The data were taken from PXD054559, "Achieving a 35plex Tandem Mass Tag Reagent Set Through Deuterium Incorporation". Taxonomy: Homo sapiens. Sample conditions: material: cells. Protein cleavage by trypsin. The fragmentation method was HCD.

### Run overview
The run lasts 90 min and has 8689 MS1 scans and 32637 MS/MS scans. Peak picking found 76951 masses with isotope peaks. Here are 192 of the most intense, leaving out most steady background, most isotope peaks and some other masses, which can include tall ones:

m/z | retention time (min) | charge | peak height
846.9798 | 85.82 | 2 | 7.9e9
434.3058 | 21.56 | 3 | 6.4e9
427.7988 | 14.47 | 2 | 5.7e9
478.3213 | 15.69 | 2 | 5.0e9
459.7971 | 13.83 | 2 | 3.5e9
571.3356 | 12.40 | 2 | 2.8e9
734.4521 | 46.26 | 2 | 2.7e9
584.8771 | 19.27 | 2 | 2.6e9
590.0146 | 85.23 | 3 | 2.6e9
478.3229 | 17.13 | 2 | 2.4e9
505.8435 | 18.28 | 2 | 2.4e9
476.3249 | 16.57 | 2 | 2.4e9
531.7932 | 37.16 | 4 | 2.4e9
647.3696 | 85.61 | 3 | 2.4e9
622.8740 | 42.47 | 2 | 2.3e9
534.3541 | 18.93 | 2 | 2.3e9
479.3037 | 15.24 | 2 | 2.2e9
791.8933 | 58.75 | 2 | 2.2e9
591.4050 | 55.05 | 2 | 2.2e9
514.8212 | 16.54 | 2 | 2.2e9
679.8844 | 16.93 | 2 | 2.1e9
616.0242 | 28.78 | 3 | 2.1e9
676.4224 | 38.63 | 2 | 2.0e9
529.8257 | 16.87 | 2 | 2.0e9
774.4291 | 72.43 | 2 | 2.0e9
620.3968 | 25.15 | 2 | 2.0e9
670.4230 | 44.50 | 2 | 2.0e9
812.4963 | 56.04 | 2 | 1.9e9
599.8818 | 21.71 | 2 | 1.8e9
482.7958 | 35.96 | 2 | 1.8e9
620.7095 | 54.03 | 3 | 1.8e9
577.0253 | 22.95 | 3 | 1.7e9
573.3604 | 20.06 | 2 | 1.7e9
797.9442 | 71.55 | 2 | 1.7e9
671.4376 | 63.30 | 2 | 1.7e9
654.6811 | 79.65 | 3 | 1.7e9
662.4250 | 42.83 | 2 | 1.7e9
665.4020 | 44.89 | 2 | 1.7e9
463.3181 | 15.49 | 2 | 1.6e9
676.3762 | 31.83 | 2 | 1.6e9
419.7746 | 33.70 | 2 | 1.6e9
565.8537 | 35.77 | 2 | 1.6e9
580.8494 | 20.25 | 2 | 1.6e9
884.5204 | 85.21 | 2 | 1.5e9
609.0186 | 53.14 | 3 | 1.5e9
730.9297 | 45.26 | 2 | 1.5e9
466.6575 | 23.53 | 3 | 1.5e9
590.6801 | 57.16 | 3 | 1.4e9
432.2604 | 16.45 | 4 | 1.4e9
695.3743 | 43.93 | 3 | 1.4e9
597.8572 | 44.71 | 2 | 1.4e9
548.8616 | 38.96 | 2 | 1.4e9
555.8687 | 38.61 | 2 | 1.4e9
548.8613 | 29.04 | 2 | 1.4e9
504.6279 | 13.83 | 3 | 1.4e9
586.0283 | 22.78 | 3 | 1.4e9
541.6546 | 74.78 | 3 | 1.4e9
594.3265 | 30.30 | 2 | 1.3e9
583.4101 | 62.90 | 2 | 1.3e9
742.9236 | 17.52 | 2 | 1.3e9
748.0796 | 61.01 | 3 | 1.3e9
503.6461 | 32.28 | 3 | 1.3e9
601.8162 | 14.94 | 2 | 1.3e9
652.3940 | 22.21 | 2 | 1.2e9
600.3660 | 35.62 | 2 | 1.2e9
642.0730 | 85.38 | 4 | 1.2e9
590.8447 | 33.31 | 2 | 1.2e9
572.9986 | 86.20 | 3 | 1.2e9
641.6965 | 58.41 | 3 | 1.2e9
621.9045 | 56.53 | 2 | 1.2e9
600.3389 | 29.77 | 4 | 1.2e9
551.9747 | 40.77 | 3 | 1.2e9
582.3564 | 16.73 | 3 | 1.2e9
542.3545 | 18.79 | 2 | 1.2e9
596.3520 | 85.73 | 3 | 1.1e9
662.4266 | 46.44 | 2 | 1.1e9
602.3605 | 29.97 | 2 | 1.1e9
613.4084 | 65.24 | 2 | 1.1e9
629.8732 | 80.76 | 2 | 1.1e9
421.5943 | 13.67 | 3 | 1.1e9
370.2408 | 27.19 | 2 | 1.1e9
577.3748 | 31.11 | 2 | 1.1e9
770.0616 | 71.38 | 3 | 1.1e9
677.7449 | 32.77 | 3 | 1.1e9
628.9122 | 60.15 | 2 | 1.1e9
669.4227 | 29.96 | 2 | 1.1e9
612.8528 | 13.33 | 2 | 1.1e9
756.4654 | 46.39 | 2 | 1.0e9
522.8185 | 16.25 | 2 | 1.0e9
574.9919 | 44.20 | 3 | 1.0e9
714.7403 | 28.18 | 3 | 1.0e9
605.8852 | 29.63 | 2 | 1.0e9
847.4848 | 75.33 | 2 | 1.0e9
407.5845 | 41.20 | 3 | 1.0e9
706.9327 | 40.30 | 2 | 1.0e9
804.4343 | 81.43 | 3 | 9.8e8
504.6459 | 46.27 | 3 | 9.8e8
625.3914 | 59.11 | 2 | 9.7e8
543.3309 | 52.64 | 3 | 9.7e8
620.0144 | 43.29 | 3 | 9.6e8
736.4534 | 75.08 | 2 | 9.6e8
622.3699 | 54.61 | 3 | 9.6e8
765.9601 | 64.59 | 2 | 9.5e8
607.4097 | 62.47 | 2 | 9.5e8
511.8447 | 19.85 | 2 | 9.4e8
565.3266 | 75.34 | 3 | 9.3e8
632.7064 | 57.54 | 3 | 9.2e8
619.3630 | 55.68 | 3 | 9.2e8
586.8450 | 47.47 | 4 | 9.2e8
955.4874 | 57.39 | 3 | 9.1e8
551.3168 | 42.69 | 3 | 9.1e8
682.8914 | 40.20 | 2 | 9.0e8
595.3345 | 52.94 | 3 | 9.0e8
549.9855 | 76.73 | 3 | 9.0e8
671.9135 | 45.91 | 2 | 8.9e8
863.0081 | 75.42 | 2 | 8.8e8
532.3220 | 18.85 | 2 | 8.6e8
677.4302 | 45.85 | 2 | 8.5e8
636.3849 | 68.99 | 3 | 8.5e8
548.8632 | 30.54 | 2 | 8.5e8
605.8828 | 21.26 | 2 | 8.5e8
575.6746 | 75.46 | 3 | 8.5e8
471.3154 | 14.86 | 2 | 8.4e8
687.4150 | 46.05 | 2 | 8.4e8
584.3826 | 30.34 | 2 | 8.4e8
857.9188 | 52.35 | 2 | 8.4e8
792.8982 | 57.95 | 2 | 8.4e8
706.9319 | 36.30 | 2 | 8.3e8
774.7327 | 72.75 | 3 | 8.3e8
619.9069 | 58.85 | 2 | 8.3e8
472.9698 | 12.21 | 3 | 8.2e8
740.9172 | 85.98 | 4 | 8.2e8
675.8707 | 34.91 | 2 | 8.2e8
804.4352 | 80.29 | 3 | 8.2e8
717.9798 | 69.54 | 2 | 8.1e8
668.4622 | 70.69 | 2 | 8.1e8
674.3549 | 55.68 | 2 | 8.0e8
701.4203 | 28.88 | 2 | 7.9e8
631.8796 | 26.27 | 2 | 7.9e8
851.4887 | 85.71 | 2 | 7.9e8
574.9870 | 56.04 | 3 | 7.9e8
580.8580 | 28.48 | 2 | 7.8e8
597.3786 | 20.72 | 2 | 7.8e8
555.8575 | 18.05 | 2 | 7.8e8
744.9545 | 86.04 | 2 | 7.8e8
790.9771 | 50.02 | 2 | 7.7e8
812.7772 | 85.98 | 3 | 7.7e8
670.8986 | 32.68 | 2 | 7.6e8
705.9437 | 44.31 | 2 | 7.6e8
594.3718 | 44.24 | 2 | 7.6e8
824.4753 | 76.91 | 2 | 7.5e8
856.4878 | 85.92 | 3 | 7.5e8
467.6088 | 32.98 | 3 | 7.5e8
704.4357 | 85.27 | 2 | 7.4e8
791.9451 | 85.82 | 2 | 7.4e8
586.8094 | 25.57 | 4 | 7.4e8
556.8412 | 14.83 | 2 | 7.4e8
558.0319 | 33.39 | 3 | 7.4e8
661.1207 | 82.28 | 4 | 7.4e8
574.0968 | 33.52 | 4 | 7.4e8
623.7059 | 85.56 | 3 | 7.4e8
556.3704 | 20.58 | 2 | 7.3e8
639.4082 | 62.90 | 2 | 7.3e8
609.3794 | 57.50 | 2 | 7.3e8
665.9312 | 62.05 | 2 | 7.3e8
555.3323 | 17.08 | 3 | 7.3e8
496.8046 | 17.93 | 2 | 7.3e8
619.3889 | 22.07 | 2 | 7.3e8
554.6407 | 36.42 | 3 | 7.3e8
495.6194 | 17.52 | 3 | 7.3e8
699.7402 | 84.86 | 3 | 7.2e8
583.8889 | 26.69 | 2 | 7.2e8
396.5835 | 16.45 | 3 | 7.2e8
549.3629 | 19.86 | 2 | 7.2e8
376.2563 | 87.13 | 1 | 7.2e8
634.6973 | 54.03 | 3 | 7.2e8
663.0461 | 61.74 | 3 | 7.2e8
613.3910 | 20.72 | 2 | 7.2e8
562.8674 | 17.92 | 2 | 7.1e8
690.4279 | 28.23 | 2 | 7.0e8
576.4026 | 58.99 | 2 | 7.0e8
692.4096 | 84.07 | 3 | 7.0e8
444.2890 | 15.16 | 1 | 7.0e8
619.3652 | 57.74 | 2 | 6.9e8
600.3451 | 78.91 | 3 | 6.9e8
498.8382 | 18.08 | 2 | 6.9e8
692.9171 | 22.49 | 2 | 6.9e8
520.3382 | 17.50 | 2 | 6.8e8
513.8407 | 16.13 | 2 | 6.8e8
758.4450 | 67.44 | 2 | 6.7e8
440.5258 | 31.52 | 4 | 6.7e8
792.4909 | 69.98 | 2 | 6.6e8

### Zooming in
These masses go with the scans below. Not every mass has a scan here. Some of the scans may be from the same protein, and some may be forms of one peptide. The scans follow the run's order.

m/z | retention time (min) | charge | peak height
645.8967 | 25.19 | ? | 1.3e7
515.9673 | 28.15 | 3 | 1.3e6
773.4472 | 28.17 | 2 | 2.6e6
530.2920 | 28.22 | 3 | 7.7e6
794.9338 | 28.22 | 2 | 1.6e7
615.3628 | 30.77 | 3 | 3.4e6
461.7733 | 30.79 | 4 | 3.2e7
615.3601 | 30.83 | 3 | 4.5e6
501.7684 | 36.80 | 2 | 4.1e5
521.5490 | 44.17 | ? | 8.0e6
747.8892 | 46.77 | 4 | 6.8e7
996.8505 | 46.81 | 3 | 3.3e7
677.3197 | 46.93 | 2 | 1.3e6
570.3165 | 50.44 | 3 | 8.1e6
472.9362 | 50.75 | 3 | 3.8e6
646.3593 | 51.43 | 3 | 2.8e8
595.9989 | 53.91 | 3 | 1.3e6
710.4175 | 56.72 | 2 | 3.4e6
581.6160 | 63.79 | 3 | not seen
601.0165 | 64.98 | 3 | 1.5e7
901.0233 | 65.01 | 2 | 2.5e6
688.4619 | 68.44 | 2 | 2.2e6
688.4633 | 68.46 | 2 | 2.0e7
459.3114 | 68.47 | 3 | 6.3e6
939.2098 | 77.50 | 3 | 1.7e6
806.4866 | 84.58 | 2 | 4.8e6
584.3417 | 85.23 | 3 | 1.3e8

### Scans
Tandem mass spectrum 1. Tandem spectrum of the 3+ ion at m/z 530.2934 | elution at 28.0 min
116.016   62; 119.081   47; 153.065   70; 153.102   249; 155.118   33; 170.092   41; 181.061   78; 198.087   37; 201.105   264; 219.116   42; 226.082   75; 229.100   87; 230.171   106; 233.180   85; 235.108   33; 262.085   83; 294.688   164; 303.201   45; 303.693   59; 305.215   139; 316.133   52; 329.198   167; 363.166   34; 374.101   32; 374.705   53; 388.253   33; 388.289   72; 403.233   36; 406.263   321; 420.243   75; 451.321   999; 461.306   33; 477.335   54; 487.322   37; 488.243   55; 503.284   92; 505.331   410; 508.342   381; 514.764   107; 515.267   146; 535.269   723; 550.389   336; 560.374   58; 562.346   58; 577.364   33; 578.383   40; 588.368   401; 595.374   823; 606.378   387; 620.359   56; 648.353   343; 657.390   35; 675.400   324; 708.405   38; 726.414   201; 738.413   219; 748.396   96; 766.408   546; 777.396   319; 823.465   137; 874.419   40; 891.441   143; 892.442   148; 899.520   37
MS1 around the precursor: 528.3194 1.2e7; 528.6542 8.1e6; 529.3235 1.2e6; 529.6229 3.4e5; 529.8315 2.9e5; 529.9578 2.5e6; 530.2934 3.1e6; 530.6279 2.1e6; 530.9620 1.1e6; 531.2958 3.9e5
What each peak is: 201.11 -> internal-PM-CO, 229.10 -> internal-PM, 262.09 -> internal-TC(+57.02), 305.22 -> tag ion, 316.13 -> internal-PMS, 403.23 -> y5-H2O^2, 406.26 -> b1, 451.32 -> y1, 477.34 -> a2, 487.32 -> b2-H2O, 505.33 -> b2, 508.34 -> y2, 577.36 -> y3-H2O, 578.38 -> a3, 588.37 -> b3-H2O, 595.37 -> y3, 606.38 -> b3, 708.41 -> y4-H2O, 726.41 -> y4, 738.41 -> a4, 748.40 -> b4-H2O, 766.41 -> b4, 823.47 -> y5
ID: (+304.21)-TVTC(+57.02)PMSGK(+304.21) (confidence 99%)
Protein: Nitric oxide synthase-interacting protein (NOSIP, Q9Y314)

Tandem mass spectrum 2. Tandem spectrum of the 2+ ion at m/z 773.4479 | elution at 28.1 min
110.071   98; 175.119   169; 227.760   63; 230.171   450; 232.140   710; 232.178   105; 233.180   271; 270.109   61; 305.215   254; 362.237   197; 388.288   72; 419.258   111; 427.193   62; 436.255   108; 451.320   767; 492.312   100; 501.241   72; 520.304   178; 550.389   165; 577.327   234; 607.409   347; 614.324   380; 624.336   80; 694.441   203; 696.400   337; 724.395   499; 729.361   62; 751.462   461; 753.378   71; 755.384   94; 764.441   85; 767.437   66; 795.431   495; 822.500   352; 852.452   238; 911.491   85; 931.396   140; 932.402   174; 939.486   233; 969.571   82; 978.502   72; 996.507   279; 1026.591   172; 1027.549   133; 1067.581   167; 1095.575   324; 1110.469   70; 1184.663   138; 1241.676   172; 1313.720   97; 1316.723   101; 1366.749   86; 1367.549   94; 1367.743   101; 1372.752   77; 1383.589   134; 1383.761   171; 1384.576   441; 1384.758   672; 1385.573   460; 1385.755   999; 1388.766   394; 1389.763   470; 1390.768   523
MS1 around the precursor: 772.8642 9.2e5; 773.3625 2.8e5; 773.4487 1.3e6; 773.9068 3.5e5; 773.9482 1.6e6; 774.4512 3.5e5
What each peak is: 305.22 -> tag ion, 362.24 -> b1, 419.26 -> b2, 451.32 -> y1, 492.31 -> a3, 520.30 -> b3, 550.39 -> y2, 577.33 -> b4, 607.41 -> y3, 694.44 -> y4, 696.40 -> a5, 724.40 -> b5, 751.46 -> y5, 764.44 -> precursor-H2O^2, 767.44 -> a6, 795.43 -> b6, 822.50 -> y6, 852.45 -> b7, 911.49 -> a8, 939.49 -> b8, 969.57 -> y7, 978.50 -> b9-H2O, 996.51 -> b9, 1026.59 -> y8, 1067.58 -> a10, 1095.58 -> b10, 1184.66 -> y10
ID: (+304.21)-GGTGFAGSGVK(+304.21) (confidence 99%)
Protein: Nitric oxide synthase-interacting protein (NOSIP, Q9Y314)

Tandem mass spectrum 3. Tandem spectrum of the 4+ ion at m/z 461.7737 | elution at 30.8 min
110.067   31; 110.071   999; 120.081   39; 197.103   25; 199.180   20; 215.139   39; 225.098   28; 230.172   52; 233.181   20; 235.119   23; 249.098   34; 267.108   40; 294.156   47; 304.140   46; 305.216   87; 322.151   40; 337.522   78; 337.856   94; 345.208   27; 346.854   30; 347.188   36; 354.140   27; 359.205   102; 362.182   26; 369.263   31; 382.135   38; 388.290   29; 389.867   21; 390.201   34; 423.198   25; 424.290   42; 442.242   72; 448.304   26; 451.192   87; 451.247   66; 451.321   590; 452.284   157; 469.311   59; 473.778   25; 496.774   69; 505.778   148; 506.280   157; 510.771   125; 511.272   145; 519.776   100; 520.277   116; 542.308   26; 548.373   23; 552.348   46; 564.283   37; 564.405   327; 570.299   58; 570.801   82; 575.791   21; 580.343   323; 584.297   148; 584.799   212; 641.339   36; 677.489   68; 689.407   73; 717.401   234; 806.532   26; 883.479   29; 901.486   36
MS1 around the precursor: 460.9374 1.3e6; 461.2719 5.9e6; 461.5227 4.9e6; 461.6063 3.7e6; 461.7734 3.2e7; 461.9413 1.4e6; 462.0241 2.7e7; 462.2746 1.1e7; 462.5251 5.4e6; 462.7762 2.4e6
What each peak is: 110.07 -> Imm-H, 120.08 -> Imm-F, 197.10 -> internal-SH-CO, 225.10 -> internal-SH, 235.12 -> internal-HP, 249.10 -> internal-HE-H2O, 267.11 -> internal-HE, 304.14 -> internal-HPS-H2O, 305.22 -> tag ion, 322.15 -> internal-HPS, 346.85 -> b6^3, 347.19 -> b6^3 13C, 354.14 -> internal-SHE, 359.21 -> b3^2, 389.87 -> b7^3, 424.29 -> a1, 442.24 -> b5-H2O^2, 451.19 -> internal-PSHE, 451.25 -> b5^2, 451.32 -> y1, 452.28 -> b1, 510.77 -> b6-H2O^2, 511.27 -> b6-H2O^2 13C, 519.78 -> b6^2, 520.28 -> b6^2 13C, 552.35 -> a2, 564.41 -> y2, 580.34 -> b2, 584.30 -> b7^2, 584.80 -> b7^2 13C, 677.49 -> y3, 689.41 -> a3, 717.40 -> b3, 806.53 -> y4, 883.48 -> b5-H2O, 901.49 -> b5
ID: (+304.21)-FQHPSHELLK(+304.21) (confidence 99%)
Protein: La-related protein 1 (LARP1, Q6PKG0) (or a close relative)

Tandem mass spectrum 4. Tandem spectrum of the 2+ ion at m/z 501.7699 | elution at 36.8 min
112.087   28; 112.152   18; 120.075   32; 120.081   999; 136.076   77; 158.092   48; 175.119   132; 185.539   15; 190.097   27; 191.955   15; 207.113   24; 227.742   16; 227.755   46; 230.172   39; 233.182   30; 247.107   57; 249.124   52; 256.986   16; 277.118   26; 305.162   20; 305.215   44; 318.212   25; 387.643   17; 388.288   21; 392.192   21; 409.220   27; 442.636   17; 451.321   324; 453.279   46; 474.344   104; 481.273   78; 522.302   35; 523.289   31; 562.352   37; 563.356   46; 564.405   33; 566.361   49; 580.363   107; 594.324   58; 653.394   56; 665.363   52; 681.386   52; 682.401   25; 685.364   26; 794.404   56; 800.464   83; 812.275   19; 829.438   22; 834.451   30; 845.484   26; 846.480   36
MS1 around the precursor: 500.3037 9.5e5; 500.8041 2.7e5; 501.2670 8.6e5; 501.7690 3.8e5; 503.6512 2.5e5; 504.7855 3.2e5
What each peak is: none made
ID: no reliable match

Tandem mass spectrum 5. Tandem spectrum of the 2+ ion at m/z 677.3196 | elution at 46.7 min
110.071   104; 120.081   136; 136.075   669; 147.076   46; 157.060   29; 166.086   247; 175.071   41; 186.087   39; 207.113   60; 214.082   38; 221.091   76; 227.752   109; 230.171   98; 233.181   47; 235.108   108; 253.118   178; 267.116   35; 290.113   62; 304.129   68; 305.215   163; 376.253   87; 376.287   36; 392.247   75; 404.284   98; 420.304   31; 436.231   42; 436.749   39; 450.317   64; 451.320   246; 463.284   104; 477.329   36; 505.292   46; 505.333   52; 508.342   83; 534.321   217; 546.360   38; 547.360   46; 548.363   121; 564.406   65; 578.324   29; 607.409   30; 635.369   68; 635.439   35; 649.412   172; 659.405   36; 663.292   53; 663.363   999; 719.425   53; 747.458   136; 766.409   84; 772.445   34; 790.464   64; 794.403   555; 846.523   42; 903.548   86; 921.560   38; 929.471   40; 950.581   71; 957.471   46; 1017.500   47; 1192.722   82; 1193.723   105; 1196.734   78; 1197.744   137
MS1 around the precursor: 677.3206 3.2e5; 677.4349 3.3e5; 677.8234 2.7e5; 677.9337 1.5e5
What each peak is: 120.08 -> Imm-F, 136.08 -> Imm-Y, 147.08 -> internal-SS-CO, 157.06 -> internal-SS-H2O, 166.09 -> y1, 175.07 -> internal-SS, 221.09 -> internal-YG, 235.11 -> y2-H2O, 253.12 -> y2, 305.22 -> tag ion, 392.25 -> b1, 463.28 -> b2, 534.32 -> b3, 635.37 -> a4, 663.36 -> b4, 766.41 -> a5, 794.40 -> b5, 929.47 -> a6, 957.47 -> b6
ID: (+304.21)-SAAEMYGSSF (confidence 99%)
Protein: Isoform C1 of Heterogeneous nuclear ribonucleoproteins C1/C2 (HNRNPC, P07910-2) (or a close relative)

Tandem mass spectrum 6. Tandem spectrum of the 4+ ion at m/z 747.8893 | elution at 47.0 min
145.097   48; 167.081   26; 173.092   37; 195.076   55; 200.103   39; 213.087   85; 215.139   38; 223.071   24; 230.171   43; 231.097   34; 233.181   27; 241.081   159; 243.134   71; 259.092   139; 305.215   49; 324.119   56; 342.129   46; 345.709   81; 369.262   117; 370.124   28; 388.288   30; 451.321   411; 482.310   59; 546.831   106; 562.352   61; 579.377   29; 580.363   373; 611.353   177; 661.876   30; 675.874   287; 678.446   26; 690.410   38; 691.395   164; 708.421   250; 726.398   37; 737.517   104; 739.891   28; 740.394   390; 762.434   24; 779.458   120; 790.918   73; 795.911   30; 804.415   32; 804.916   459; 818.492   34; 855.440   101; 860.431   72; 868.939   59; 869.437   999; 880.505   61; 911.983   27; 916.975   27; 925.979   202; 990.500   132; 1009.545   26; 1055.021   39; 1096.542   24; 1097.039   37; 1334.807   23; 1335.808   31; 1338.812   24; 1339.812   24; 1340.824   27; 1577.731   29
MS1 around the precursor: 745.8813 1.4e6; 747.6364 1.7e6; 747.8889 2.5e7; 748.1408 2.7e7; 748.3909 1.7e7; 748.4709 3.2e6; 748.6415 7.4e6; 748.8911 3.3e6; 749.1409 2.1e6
What each peak is: 145.10 -> internal-TA-CO, 173.09 -> internal-TA, 200.10 -> internal-AQ, 213.09 -> internal-ET-H2O, 215.14 -> internal-EL-CO, 231.10 -> internal-ET, 241.08 -> internal-EE-H2O, 243.13 -> internal-EL, 259.09 -> internal-EE, 305.22 -> tag ion, 345.71 -> y3-H2O^2, 369.26 -> b1^2, 451.32 -> y1, 482.31 -> b3^2, 546.83 -> b4^2, 562.35 -> y2-H2O, 580.36 -> y2, 611.35 -> b5^2, 675.87 -> b6^2, 690.41 -> y3-H2O, 691.40 -> y3-NH3, 708.42 -> y3, 737.52 -> b1, 740.39 -> b7^2, 762.43 -> y4-NH3, 779.46 -> y4, 795.91 -> b8-H2O^2, 804.92 -> b8^2, 860.43 -> b9-H2O^2, 869.44 -> b9^2, 880.51 -> y5, 916.98 -> b10-H2O^2, 925.98 -> b10^2, 990.50 -> b11^2, 1009.55 -> y6, 1055.02 -> b12^2, 1096.54 -> b13-H2O^2, 1097.04 -> b13-NH3^2
ID: (+304.21)-K(+304.21)PEEEEEEELEETAQEK(+304.21) (confidence 99%)
Protein: U3 small nucleolar RNA-interacting protein 2 (RRP9, O43818)

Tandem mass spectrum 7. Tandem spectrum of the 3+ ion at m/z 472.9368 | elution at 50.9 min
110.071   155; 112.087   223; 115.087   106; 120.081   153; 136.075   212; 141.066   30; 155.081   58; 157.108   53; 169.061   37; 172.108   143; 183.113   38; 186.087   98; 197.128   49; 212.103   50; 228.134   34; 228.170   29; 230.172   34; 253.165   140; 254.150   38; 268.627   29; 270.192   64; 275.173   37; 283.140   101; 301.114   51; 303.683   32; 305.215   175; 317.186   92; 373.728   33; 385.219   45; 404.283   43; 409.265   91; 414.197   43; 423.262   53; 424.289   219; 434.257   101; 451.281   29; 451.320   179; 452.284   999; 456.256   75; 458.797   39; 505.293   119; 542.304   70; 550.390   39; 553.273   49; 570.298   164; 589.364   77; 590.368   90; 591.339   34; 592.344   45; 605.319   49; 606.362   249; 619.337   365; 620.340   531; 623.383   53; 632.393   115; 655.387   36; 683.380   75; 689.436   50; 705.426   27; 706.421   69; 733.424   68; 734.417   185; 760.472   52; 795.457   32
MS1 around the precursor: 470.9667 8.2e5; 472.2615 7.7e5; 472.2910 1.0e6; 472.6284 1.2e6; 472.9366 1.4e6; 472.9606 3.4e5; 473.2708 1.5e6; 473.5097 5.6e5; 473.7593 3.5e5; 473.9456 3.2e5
What each peak is: none made
ID: unassigned

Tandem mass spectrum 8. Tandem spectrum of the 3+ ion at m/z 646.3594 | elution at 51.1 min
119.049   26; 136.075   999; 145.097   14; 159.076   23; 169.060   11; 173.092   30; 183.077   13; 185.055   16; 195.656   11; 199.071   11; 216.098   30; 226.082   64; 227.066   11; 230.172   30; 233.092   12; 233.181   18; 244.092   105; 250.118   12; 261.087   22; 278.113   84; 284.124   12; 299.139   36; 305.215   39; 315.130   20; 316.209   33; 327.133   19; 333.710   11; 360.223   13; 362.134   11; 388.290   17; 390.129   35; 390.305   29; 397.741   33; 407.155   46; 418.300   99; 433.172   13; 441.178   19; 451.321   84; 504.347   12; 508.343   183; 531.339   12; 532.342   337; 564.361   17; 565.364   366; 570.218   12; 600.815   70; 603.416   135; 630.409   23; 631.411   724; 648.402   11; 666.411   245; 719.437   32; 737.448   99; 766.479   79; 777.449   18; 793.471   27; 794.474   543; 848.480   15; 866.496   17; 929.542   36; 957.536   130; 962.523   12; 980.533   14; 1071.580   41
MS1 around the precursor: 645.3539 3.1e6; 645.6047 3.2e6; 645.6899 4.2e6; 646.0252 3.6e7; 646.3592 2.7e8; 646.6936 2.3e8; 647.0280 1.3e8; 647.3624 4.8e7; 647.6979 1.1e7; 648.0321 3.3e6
What each peak is: 136.08 -> Imm-Y, 145.10 -> internal-AT-CO, 159.08 -> internal-TG, 173.09 -> internal-AT, 216.10 -> internal-TGG, 226.08 -> internal-NE-H2O, 244.09 -> internal-NE, 250.12 -> internal-YN-CO, 278.11 -> internal-YN, 299.14 -> internal-YY-CO, 305.22 -> tag ion, 315.13 -> internal-NEA, 327.13 -> internal-YY, 333.71 -> y4^2, 360.22 -> y5-H2O^2, 390.31 -> a1, 407.16 -> internal-YNE, 418.30 -> b1, 441.18 -> internal-YYN, 451.32 -> y1, 504.35 -> a2, 508.34 -> y2, 532.34 -> b2, 565.36 -> y3, 570.22 -> internal-YYNE, 603.42 -> a3, 631.41 -> b3, 648.40 -> y4-H2O, 666.41 -> y4, 719.44 -> y5-H2O, 737.45 -> y5, 766.48 -> a4, 777.45 -> b4-NH3, 794.47 -> b4, 848.48 -> y6-H2O, 866.50 -> y6, 929.54 -> a5, 957.54 -> b5, 962.52 -> y7-H2O, 980.53 -> y7, 1071.58 -> b6
ID: (+304.21)-INVYYNEATGGK(+304.21) (confidence 99%)
Protein: Tubulin beta-4B chain (TUBB4B, P68371)

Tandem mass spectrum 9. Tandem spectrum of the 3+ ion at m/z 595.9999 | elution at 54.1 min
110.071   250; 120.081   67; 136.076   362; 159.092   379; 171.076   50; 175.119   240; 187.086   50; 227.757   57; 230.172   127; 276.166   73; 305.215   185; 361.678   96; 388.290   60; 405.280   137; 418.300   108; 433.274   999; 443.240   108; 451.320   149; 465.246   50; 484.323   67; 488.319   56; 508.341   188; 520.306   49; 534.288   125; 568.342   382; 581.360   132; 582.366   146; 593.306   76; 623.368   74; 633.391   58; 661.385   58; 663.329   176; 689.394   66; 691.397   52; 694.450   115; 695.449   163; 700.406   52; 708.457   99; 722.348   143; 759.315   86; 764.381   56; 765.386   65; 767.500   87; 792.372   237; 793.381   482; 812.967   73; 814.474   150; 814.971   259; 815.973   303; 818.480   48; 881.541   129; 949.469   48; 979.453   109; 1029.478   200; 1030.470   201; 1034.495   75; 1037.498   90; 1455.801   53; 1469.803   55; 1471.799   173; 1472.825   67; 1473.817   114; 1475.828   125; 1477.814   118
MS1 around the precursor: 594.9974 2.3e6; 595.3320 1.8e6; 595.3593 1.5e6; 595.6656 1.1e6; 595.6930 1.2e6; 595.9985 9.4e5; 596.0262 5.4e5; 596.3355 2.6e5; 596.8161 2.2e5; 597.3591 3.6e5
What each peak is: 159.09 -> Imm-W, 305.22 -> tag ion, 451.32 -> y1, 465.25 -> b1, 508.34 -> y2, 593.31 -> b2, 661.39 -> y9^2, 708.46 -> y4, 722.35 -> b3, 765.39 -> a4, 793.38 -> b4, 979.45 -> b5
ID: (+304.21)-C(+57.02)QEAWVLSGK(+304.21) (confidence 99%)
Protein: Ran guanine nucleotide release factor (RANGRF, Q9HD47)

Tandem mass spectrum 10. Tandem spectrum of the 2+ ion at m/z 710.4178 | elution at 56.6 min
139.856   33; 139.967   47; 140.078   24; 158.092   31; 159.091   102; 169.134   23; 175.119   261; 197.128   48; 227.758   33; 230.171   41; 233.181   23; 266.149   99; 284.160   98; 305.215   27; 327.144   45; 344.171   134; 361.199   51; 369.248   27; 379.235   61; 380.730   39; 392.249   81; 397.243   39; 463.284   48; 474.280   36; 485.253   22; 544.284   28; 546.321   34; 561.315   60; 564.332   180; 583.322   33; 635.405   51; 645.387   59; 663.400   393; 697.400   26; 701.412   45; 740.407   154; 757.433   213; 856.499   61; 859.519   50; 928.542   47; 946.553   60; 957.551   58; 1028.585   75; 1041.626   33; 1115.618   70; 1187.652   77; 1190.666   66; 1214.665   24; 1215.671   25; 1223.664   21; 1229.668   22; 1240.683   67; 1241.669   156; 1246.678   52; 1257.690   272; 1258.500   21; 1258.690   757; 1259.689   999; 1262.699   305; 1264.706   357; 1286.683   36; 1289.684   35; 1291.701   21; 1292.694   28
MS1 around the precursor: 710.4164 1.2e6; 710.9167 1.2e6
What each peak is: 158.09 -> y1-NH3, 159.09 -> Imm-W, 175.12 -> y1, 266.15 -> internal-PVS-H2O, 284.16 -> internal-PVS, 305.22 -> tag ion, 344.17 -> y2-NH3, 361.20 -> y2, 392.25 -> b1, 397.24 -> internal-TVPV, 463.28 -> b2, 474.28 -> y3, 544.28 -> y4-NH3, 546.32 -> b3-H2O, 561.32 -> y4, 564.33 -> b3, 583.32 -> internal-PVSIW, 635.41 -> a4, 645.39 -> b4-H2O, 663.40 -> b4, 701.41 -> precursor-H2O^2, 740.41 -> y6-NH3, 757.43 -> y6, 856.50 -> y7, 859.52 -> b6, 928.54 -> b7-H2O, 946.55 -> b7, 957.55 -> y8, 1028.59 -> y9, 1041.63 -> b8-H2O
ID: (+304.21)-SATVPVSIWR (confidence 99%)
Protein: Meckelin (TMEM67, Q5HYA8)

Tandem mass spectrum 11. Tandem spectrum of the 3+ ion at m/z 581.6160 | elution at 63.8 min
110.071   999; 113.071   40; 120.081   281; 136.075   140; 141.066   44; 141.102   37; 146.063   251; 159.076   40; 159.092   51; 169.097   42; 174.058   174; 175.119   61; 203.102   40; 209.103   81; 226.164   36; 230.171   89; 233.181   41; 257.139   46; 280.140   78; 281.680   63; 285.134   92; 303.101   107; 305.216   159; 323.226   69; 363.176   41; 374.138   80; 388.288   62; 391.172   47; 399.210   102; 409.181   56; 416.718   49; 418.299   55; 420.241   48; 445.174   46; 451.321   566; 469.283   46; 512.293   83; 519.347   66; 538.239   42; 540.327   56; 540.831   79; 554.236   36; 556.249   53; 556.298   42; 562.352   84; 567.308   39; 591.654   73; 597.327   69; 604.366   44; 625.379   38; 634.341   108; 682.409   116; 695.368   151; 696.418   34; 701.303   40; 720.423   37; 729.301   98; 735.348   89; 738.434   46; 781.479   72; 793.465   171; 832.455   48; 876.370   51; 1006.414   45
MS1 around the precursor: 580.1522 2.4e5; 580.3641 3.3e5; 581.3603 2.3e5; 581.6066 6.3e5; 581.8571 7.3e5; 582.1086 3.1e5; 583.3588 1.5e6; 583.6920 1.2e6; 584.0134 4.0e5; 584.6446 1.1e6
What each peak is: 110.07 -> Imm-H, 120.08 -> Imm-F, 141.07 -> internal-GT-H2O, 146.06 -> a1, 159.08 -> internal-GT, 174.06 -> b1, 209.10 -> internal-AH, 226.16 -> y1^2, 257.14 -> internal-HF-CO, 280.14 -> internal-AAH, 281.68 -> y2-H2O^2, 285.13 -> internal-HF, 303.10 -> b2, 305.22 -> tag ion, 374.14 -> b3, 409.18 -> internal-EAAH, 445.17 -> b4, 451.32 -> y1, 562.35 -> y2-H2O, 701.30 -> a6, 720.42 -> y4-H2O, 729.30 -> b6, 738.43 -> y4, 876.37 -> b7
ID: (+42.01)-MEAAHFFEGTEK(+304.21) (confidence 99%)
Protein: S-adenosylmethionine decarboxylase proenzyme (AMD1, P17707)

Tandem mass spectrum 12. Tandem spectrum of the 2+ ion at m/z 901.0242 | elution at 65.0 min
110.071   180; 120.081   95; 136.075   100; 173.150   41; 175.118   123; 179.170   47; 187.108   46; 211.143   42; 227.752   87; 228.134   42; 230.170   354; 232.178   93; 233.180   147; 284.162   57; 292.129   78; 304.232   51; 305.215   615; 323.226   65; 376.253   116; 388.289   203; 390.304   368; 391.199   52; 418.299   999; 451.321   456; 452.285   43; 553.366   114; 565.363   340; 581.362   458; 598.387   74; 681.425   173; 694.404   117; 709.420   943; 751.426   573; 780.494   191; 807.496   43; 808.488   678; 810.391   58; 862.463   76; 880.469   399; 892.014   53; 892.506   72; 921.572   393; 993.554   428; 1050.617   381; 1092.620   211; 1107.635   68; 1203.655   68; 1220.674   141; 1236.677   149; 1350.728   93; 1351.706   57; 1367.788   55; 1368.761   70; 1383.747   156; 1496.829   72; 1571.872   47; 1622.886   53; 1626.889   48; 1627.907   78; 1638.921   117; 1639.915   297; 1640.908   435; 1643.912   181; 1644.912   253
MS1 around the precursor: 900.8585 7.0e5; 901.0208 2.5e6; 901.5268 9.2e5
What each peak is: 136.08 -> Imm-Y, 228.13 -> internal-QV, 292.13 -> internal-YQ, 305.22 -> tag ion, 390.30 -> a1, 391.20 -> internal-YQV, 418.30 -> b1, 451.32 -> y1, 553.37 -> a2, 565.36 -> y2, 581.36 -> b2, 681.43 -> a3, 694.40 -> y3, 709.42 -> b3, 751.43 -> y4, 780.49 -> a4, 808.49 -> b4, 862.46 -> y5-H2O, 880.47 -> y5, 892.01 -> precursor-H2O^2, 892.51 -> precursor-NH3^2, 921.57 -> b5, 993.55 -> y6, 1050.62 -> b6, 1092.62 -> y7, 1107.64 -> b7, 1203.66 -> y8-NH3, 1220.67 -> y8, 1236.68 -> b8, 1350.73 -> b9, 1383.75 -> y9
ID: (+304.21)-LYQVLEGENK(+304.21) (confidence 99%)
Protein: HAUS augmin-like complex subunit 3 (HAUS3, Q68CZ6)

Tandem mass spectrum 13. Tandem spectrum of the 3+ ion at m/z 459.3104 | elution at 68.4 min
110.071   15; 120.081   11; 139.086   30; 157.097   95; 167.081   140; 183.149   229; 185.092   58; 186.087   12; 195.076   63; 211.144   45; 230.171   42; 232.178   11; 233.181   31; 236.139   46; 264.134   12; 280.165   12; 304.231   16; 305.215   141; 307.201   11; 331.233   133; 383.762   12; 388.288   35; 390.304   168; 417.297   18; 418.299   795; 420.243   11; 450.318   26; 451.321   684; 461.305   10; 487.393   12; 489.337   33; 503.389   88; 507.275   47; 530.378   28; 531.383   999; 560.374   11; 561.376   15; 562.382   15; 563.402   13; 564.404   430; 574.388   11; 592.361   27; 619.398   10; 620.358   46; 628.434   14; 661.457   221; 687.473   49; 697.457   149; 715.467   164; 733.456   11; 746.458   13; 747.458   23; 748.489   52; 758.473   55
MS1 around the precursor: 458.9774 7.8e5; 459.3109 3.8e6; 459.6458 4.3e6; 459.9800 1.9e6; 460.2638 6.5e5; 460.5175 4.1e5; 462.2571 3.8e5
What each peak is: 157.10 -> internal-PS-CO, 167.08 -> internal-PS-H2O, 183.15 -> internal-LP-CO, 185.09 -> internal-PS, 211.14 -> internal-LP, 305.22 -> tag ion, 331.23 -> y3^2, 390.30 -> a1, 418.30 -> b1, 451.32 -> y1, 503.39 -> a2, 531.38 -> b2, 564.40 -> y2, 628.43 -> b3, 661.46 -> y3, 687.47 -> a4, 697.46 -> b4-H2O, 715.47 -> b4, 748.49 -> y4
ID: (+304.21)-LLPSPLK(+304.21) (confidence 99%)
Protein: Integrator complex subunit 9 (INTS9, Q9NV88)

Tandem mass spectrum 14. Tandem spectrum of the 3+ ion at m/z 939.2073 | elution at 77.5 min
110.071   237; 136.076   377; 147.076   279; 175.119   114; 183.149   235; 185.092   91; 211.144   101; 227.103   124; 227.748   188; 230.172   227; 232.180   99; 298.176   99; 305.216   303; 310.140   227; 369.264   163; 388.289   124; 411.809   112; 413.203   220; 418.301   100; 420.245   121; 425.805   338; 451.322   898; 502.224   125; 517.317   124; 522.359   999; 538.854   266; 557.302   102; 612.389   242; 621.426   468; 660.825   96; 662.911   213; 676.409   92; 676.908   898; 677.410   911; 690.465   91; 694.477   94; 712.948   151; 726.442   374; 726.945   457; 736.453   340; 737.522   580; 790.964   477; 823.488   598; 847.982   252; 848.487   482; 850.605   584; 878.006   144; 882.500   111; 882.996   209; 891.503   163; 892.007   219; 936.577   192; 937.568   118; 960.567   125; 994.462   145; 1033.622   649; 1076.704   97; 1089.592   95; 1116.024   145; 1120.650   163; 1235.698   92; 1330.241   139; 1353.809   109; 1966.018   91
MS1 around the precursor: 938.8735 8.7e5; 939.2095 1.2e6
What each peak is: 183.15 -> internal-IP-CO, 185.09 -> internal-SP, 211.14 -> internal-IP, 227.10 -> internal-PE, 298.18 -> internal-SPL, 305.22 -> tag ion, 369.26 -> b1^2, 413.20 -> internal-PLSD, 425.81 -> b2^2, 451.32 -> y1, 517.32 -> y7^2, 522.36 -> y2, 538.85 -> b4^2, 612.39 -> b5^2, 621.43 -> y3, 676.91 -> b6^2, 677.41 -> b6^2 13C, 726.44 -> b7^2, 726.95 -> b7^2 13C, 736.45 -> y4, 737.52 -> b1, 790.96 -> b8^2, 823.49 -> y5, 847.98 -> b9^2, 848.49 -> b9^2 13C, 850.61 -> b2, 882.50 -> b10-H2O^2, 883.00 -> b10-NH3^2, 891.50 -> b10^2, 892.01 -> b10^2 13C, 936.58 -> y6, 1033.62 -> y7, 1076.70 -> b4, 1120.65 -> y8
ID: (+304.21)-K(+304.21)IPEFEVENSPLSDVAK(+304.21) selected as M+1 (confidence 70%) or (+304.21)-K(+304.21)IPEFEVEN(+0.98)SPLSDVAK(+304.21) (confidence 20%)
Either deamidation, or the instrument picked a heavier isotope.
Protein: HAUS augmin-like complex subunit 6 (HAUS6, Q7Z4H7)

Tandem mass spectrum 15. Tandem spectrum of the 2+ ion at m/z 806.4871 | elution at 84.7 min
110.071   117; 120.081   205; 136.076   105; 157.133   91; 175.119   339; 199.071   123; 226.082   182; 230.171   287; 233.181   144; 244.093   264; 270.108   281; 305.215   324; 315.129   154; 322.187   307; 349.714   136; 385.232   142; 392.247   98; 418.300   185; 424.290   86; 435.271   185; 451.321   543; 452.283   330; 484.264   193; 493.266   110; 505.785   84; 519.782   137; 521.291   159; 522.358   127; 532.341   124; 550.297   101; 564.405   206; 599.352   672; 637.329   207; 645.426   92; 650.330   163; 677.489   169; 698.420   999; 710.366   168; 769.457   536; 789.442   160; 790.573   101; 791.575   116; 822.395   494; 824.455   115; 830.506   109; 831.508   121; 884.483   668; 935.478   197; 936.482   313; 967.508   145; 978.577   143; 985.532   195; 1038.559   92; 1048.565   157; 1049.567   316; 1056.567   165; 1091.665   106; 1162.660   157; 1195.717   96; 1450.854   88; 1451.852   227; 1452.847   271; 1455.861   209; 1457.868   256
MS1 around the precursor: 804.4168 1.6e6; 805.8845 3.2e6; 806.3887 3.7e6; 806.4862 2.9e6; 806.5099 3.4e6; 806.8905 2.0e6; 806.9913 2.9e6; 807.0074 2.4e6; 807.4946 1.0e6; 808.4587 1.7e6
What each peak is: 305.22 -> tag ion, 392.25 -> b1, 451.32 -> y1, 521.29 -> b2, 564.41 -> y2, 677.49 -> y3, 790.57 -> y4, 822.40 -> b4, 935.48 -> b5, 1048.57 -> b6
ID: (+304.21)-SEWDILLK(+304.21) (confidence 99%)
Protein: S-adenosylmethionine decarboxylase proenzyme (AMD1, P17707)

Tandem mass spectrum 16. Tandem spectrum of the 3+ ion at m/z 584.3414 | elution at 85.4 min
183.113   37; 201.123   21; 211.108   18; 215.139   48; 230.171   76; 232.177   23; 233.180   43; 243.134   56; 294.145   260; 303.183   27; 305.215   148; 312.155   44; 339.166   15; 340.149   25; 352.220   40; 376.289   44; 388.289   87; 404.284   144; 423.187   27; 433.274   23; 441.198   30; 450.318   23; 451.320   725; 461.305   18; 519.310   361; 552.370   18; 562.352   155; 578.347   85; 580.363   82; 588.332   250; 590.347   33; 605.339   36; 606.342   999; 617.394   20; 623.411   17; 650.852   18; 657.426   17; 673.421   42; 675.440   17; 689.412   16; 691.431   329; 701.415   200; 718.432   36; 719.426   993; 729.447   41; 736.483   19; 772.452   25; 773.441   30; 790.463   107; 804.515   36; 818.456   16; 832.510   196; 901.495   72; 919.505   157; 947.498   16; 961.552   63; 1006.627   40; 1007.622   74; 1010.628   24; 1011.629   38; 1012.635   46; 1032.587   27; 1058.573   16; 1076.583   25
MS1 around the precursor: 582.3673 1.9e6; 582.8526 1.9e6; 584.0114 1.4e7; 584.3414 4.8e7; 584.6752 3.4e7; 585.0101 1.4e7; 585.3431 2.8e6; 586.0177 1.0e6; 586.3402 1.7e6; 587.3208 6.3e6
What each peak is: 183.11 -> internal-N(-17.03)L-CO, 201.12 -> internal-SL, 211.11 -> internal-N(-17.03)L, 215.14 -> internal-LE-CO, 243.13 -> internal-LE, 305.22 -> tag ion, 340.15 -> internal-LEN(-17.03), 376.29 -> a1, 404.28 -> b1, 451.32 -> y1, 519.31 -> b2, 562.35 -> y2-H2O, 580.36 -> y2, 588.33 -> b3-H2O, 606.34 -> b3, 675.44 -> y3-H2O, 691.43 -> a4, 701.42 -> b4-H2O, 719.43 -> b4, 772.45 -> y4-H2O, 773.44 -> y4-NH3, 790.46 -> y4, 804.52 -> a5, 832.51 -> b5, 901.50 -> y5-H2O, 919.51 -> y5, 961.55 -> b6, 1032.59 -> y6, 1058.57 -> b7
ID: (+304.21)-VDSLLEN(-17.03)LEK(+304.21) (confidence 75%)
Protein: Isoform C1 of Heterogeneous nuclear ribonucleoproteins C1/C2 (HNRNPC, P07910-2) (or a close relative), if the peptide is right

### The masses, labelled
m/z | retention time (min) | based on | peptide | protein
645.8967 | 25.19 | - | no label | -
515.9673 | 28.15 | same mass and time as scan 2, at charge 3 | (+304.21)-GGTGFAGSGVK(+304.21) | NOSIP
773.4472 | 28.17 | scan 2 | (+304.21)-GGTGFAGSGVK(+304.21) | NOSIP
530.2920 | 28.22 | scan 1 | (+304.21)-TVTC(+57.02)PMSGK(+304.21) | NOSIP
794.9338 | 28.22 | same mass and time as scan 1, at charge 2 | (+304.21)-TVTC(+57.02)PMSGK(+304.21) | NOSIP
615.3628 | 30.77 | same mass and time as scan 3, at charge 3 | (+304.21)-FQHPSHELLK(+304.21) | LARP1 (or a close relative)
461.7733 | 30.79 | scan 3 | (+304.21)-FQHPSHELLK(+304.21) | LARP1 (or a close relative)
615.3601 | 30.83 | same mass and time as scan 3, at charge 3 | (+304.21)-FQHPSHELLK(+304.21) | LARP1 (or a close relative)
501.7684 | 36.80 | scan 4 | no label | -
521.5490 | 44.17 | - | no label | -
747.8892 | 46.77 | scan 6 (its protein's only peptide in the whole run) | (+304.21)-K(+304.21)PEEEEEEELEETAQEK(+304.21) | RRP9 (rests on one peptide)
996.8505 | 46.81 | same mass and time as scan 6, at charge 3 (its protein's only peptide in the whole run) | (+304.21)-K(+304.21)PEEEEEEELEETAQEK(+304.21) | RRP9 (rests on one peptide)
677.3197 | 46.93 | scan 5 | (+304.21)-SAAEMYGSSF | HNRNPC (or a close relative)
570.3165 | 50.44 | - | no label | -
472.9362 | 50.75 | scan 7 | no label | -
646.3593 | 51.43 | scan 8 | (+304.21)-INVYYNEATGGK(+304.21) | TUBB4B
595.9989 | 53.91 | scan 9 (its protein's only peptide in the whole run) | (+304.21)-C(+57.02)QEAWVLSGK(+304.21) | RANGRF (rests on one peptide)
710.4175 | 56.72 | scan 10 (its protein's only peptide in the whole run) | (+304.21)-SATVPVSIWR | TMEM67 (rests on one peptide)
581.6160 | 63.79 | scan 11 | (+42.01)-MEAAHFFEGTEK(+304.21) | AMD1
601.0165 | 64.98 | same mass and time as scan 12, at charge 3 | (+304.21)-LYQVLEGENK(+304.21) | HAUS3
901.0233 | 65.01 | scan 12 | (+304.21)-LYQVLEGENK(+304.21) | HAUS3
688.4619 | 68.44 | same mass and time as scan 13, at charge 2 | (+304.21)-LLPSPLK(+304.21) | INTS9
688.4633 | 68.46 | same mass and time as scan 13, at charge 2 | (+304.21)-LLPSPLK(+304.21) | INTS9
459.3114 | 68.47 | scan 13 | (+304.21)-LLPSPLK(+304.21) | INTS9
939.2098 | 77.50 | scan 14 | (+304.21)-K(+304.21)IPEFEVENSPLSDVAK(+304.21) selected as M+1 (uncertain) | HAUS6
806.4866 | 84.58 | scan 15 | (+304.21)-SEWDILLK(+304.21) | AMD1
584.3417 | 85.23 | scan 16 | (+304.21)-VDSLLEN(-17.03)LEK(+304.21) (uncertain) | HNRNPC (or a close relative), if the peptide is right

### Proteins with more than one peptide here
- Scans 1 and 2: 2 peptides of Nitric oxide synthase-interacting protein (NOSIP, Q9Y314). These scans cover residues 182-190 and 279-289 of its 301 residues.
- Scans 11 and 15: 2 peptides of S-adenosylmethionine decarboxylase proenzyme (AMD1, P17707). These scans cover residues 1-12 and 38-45 of its 334 residues.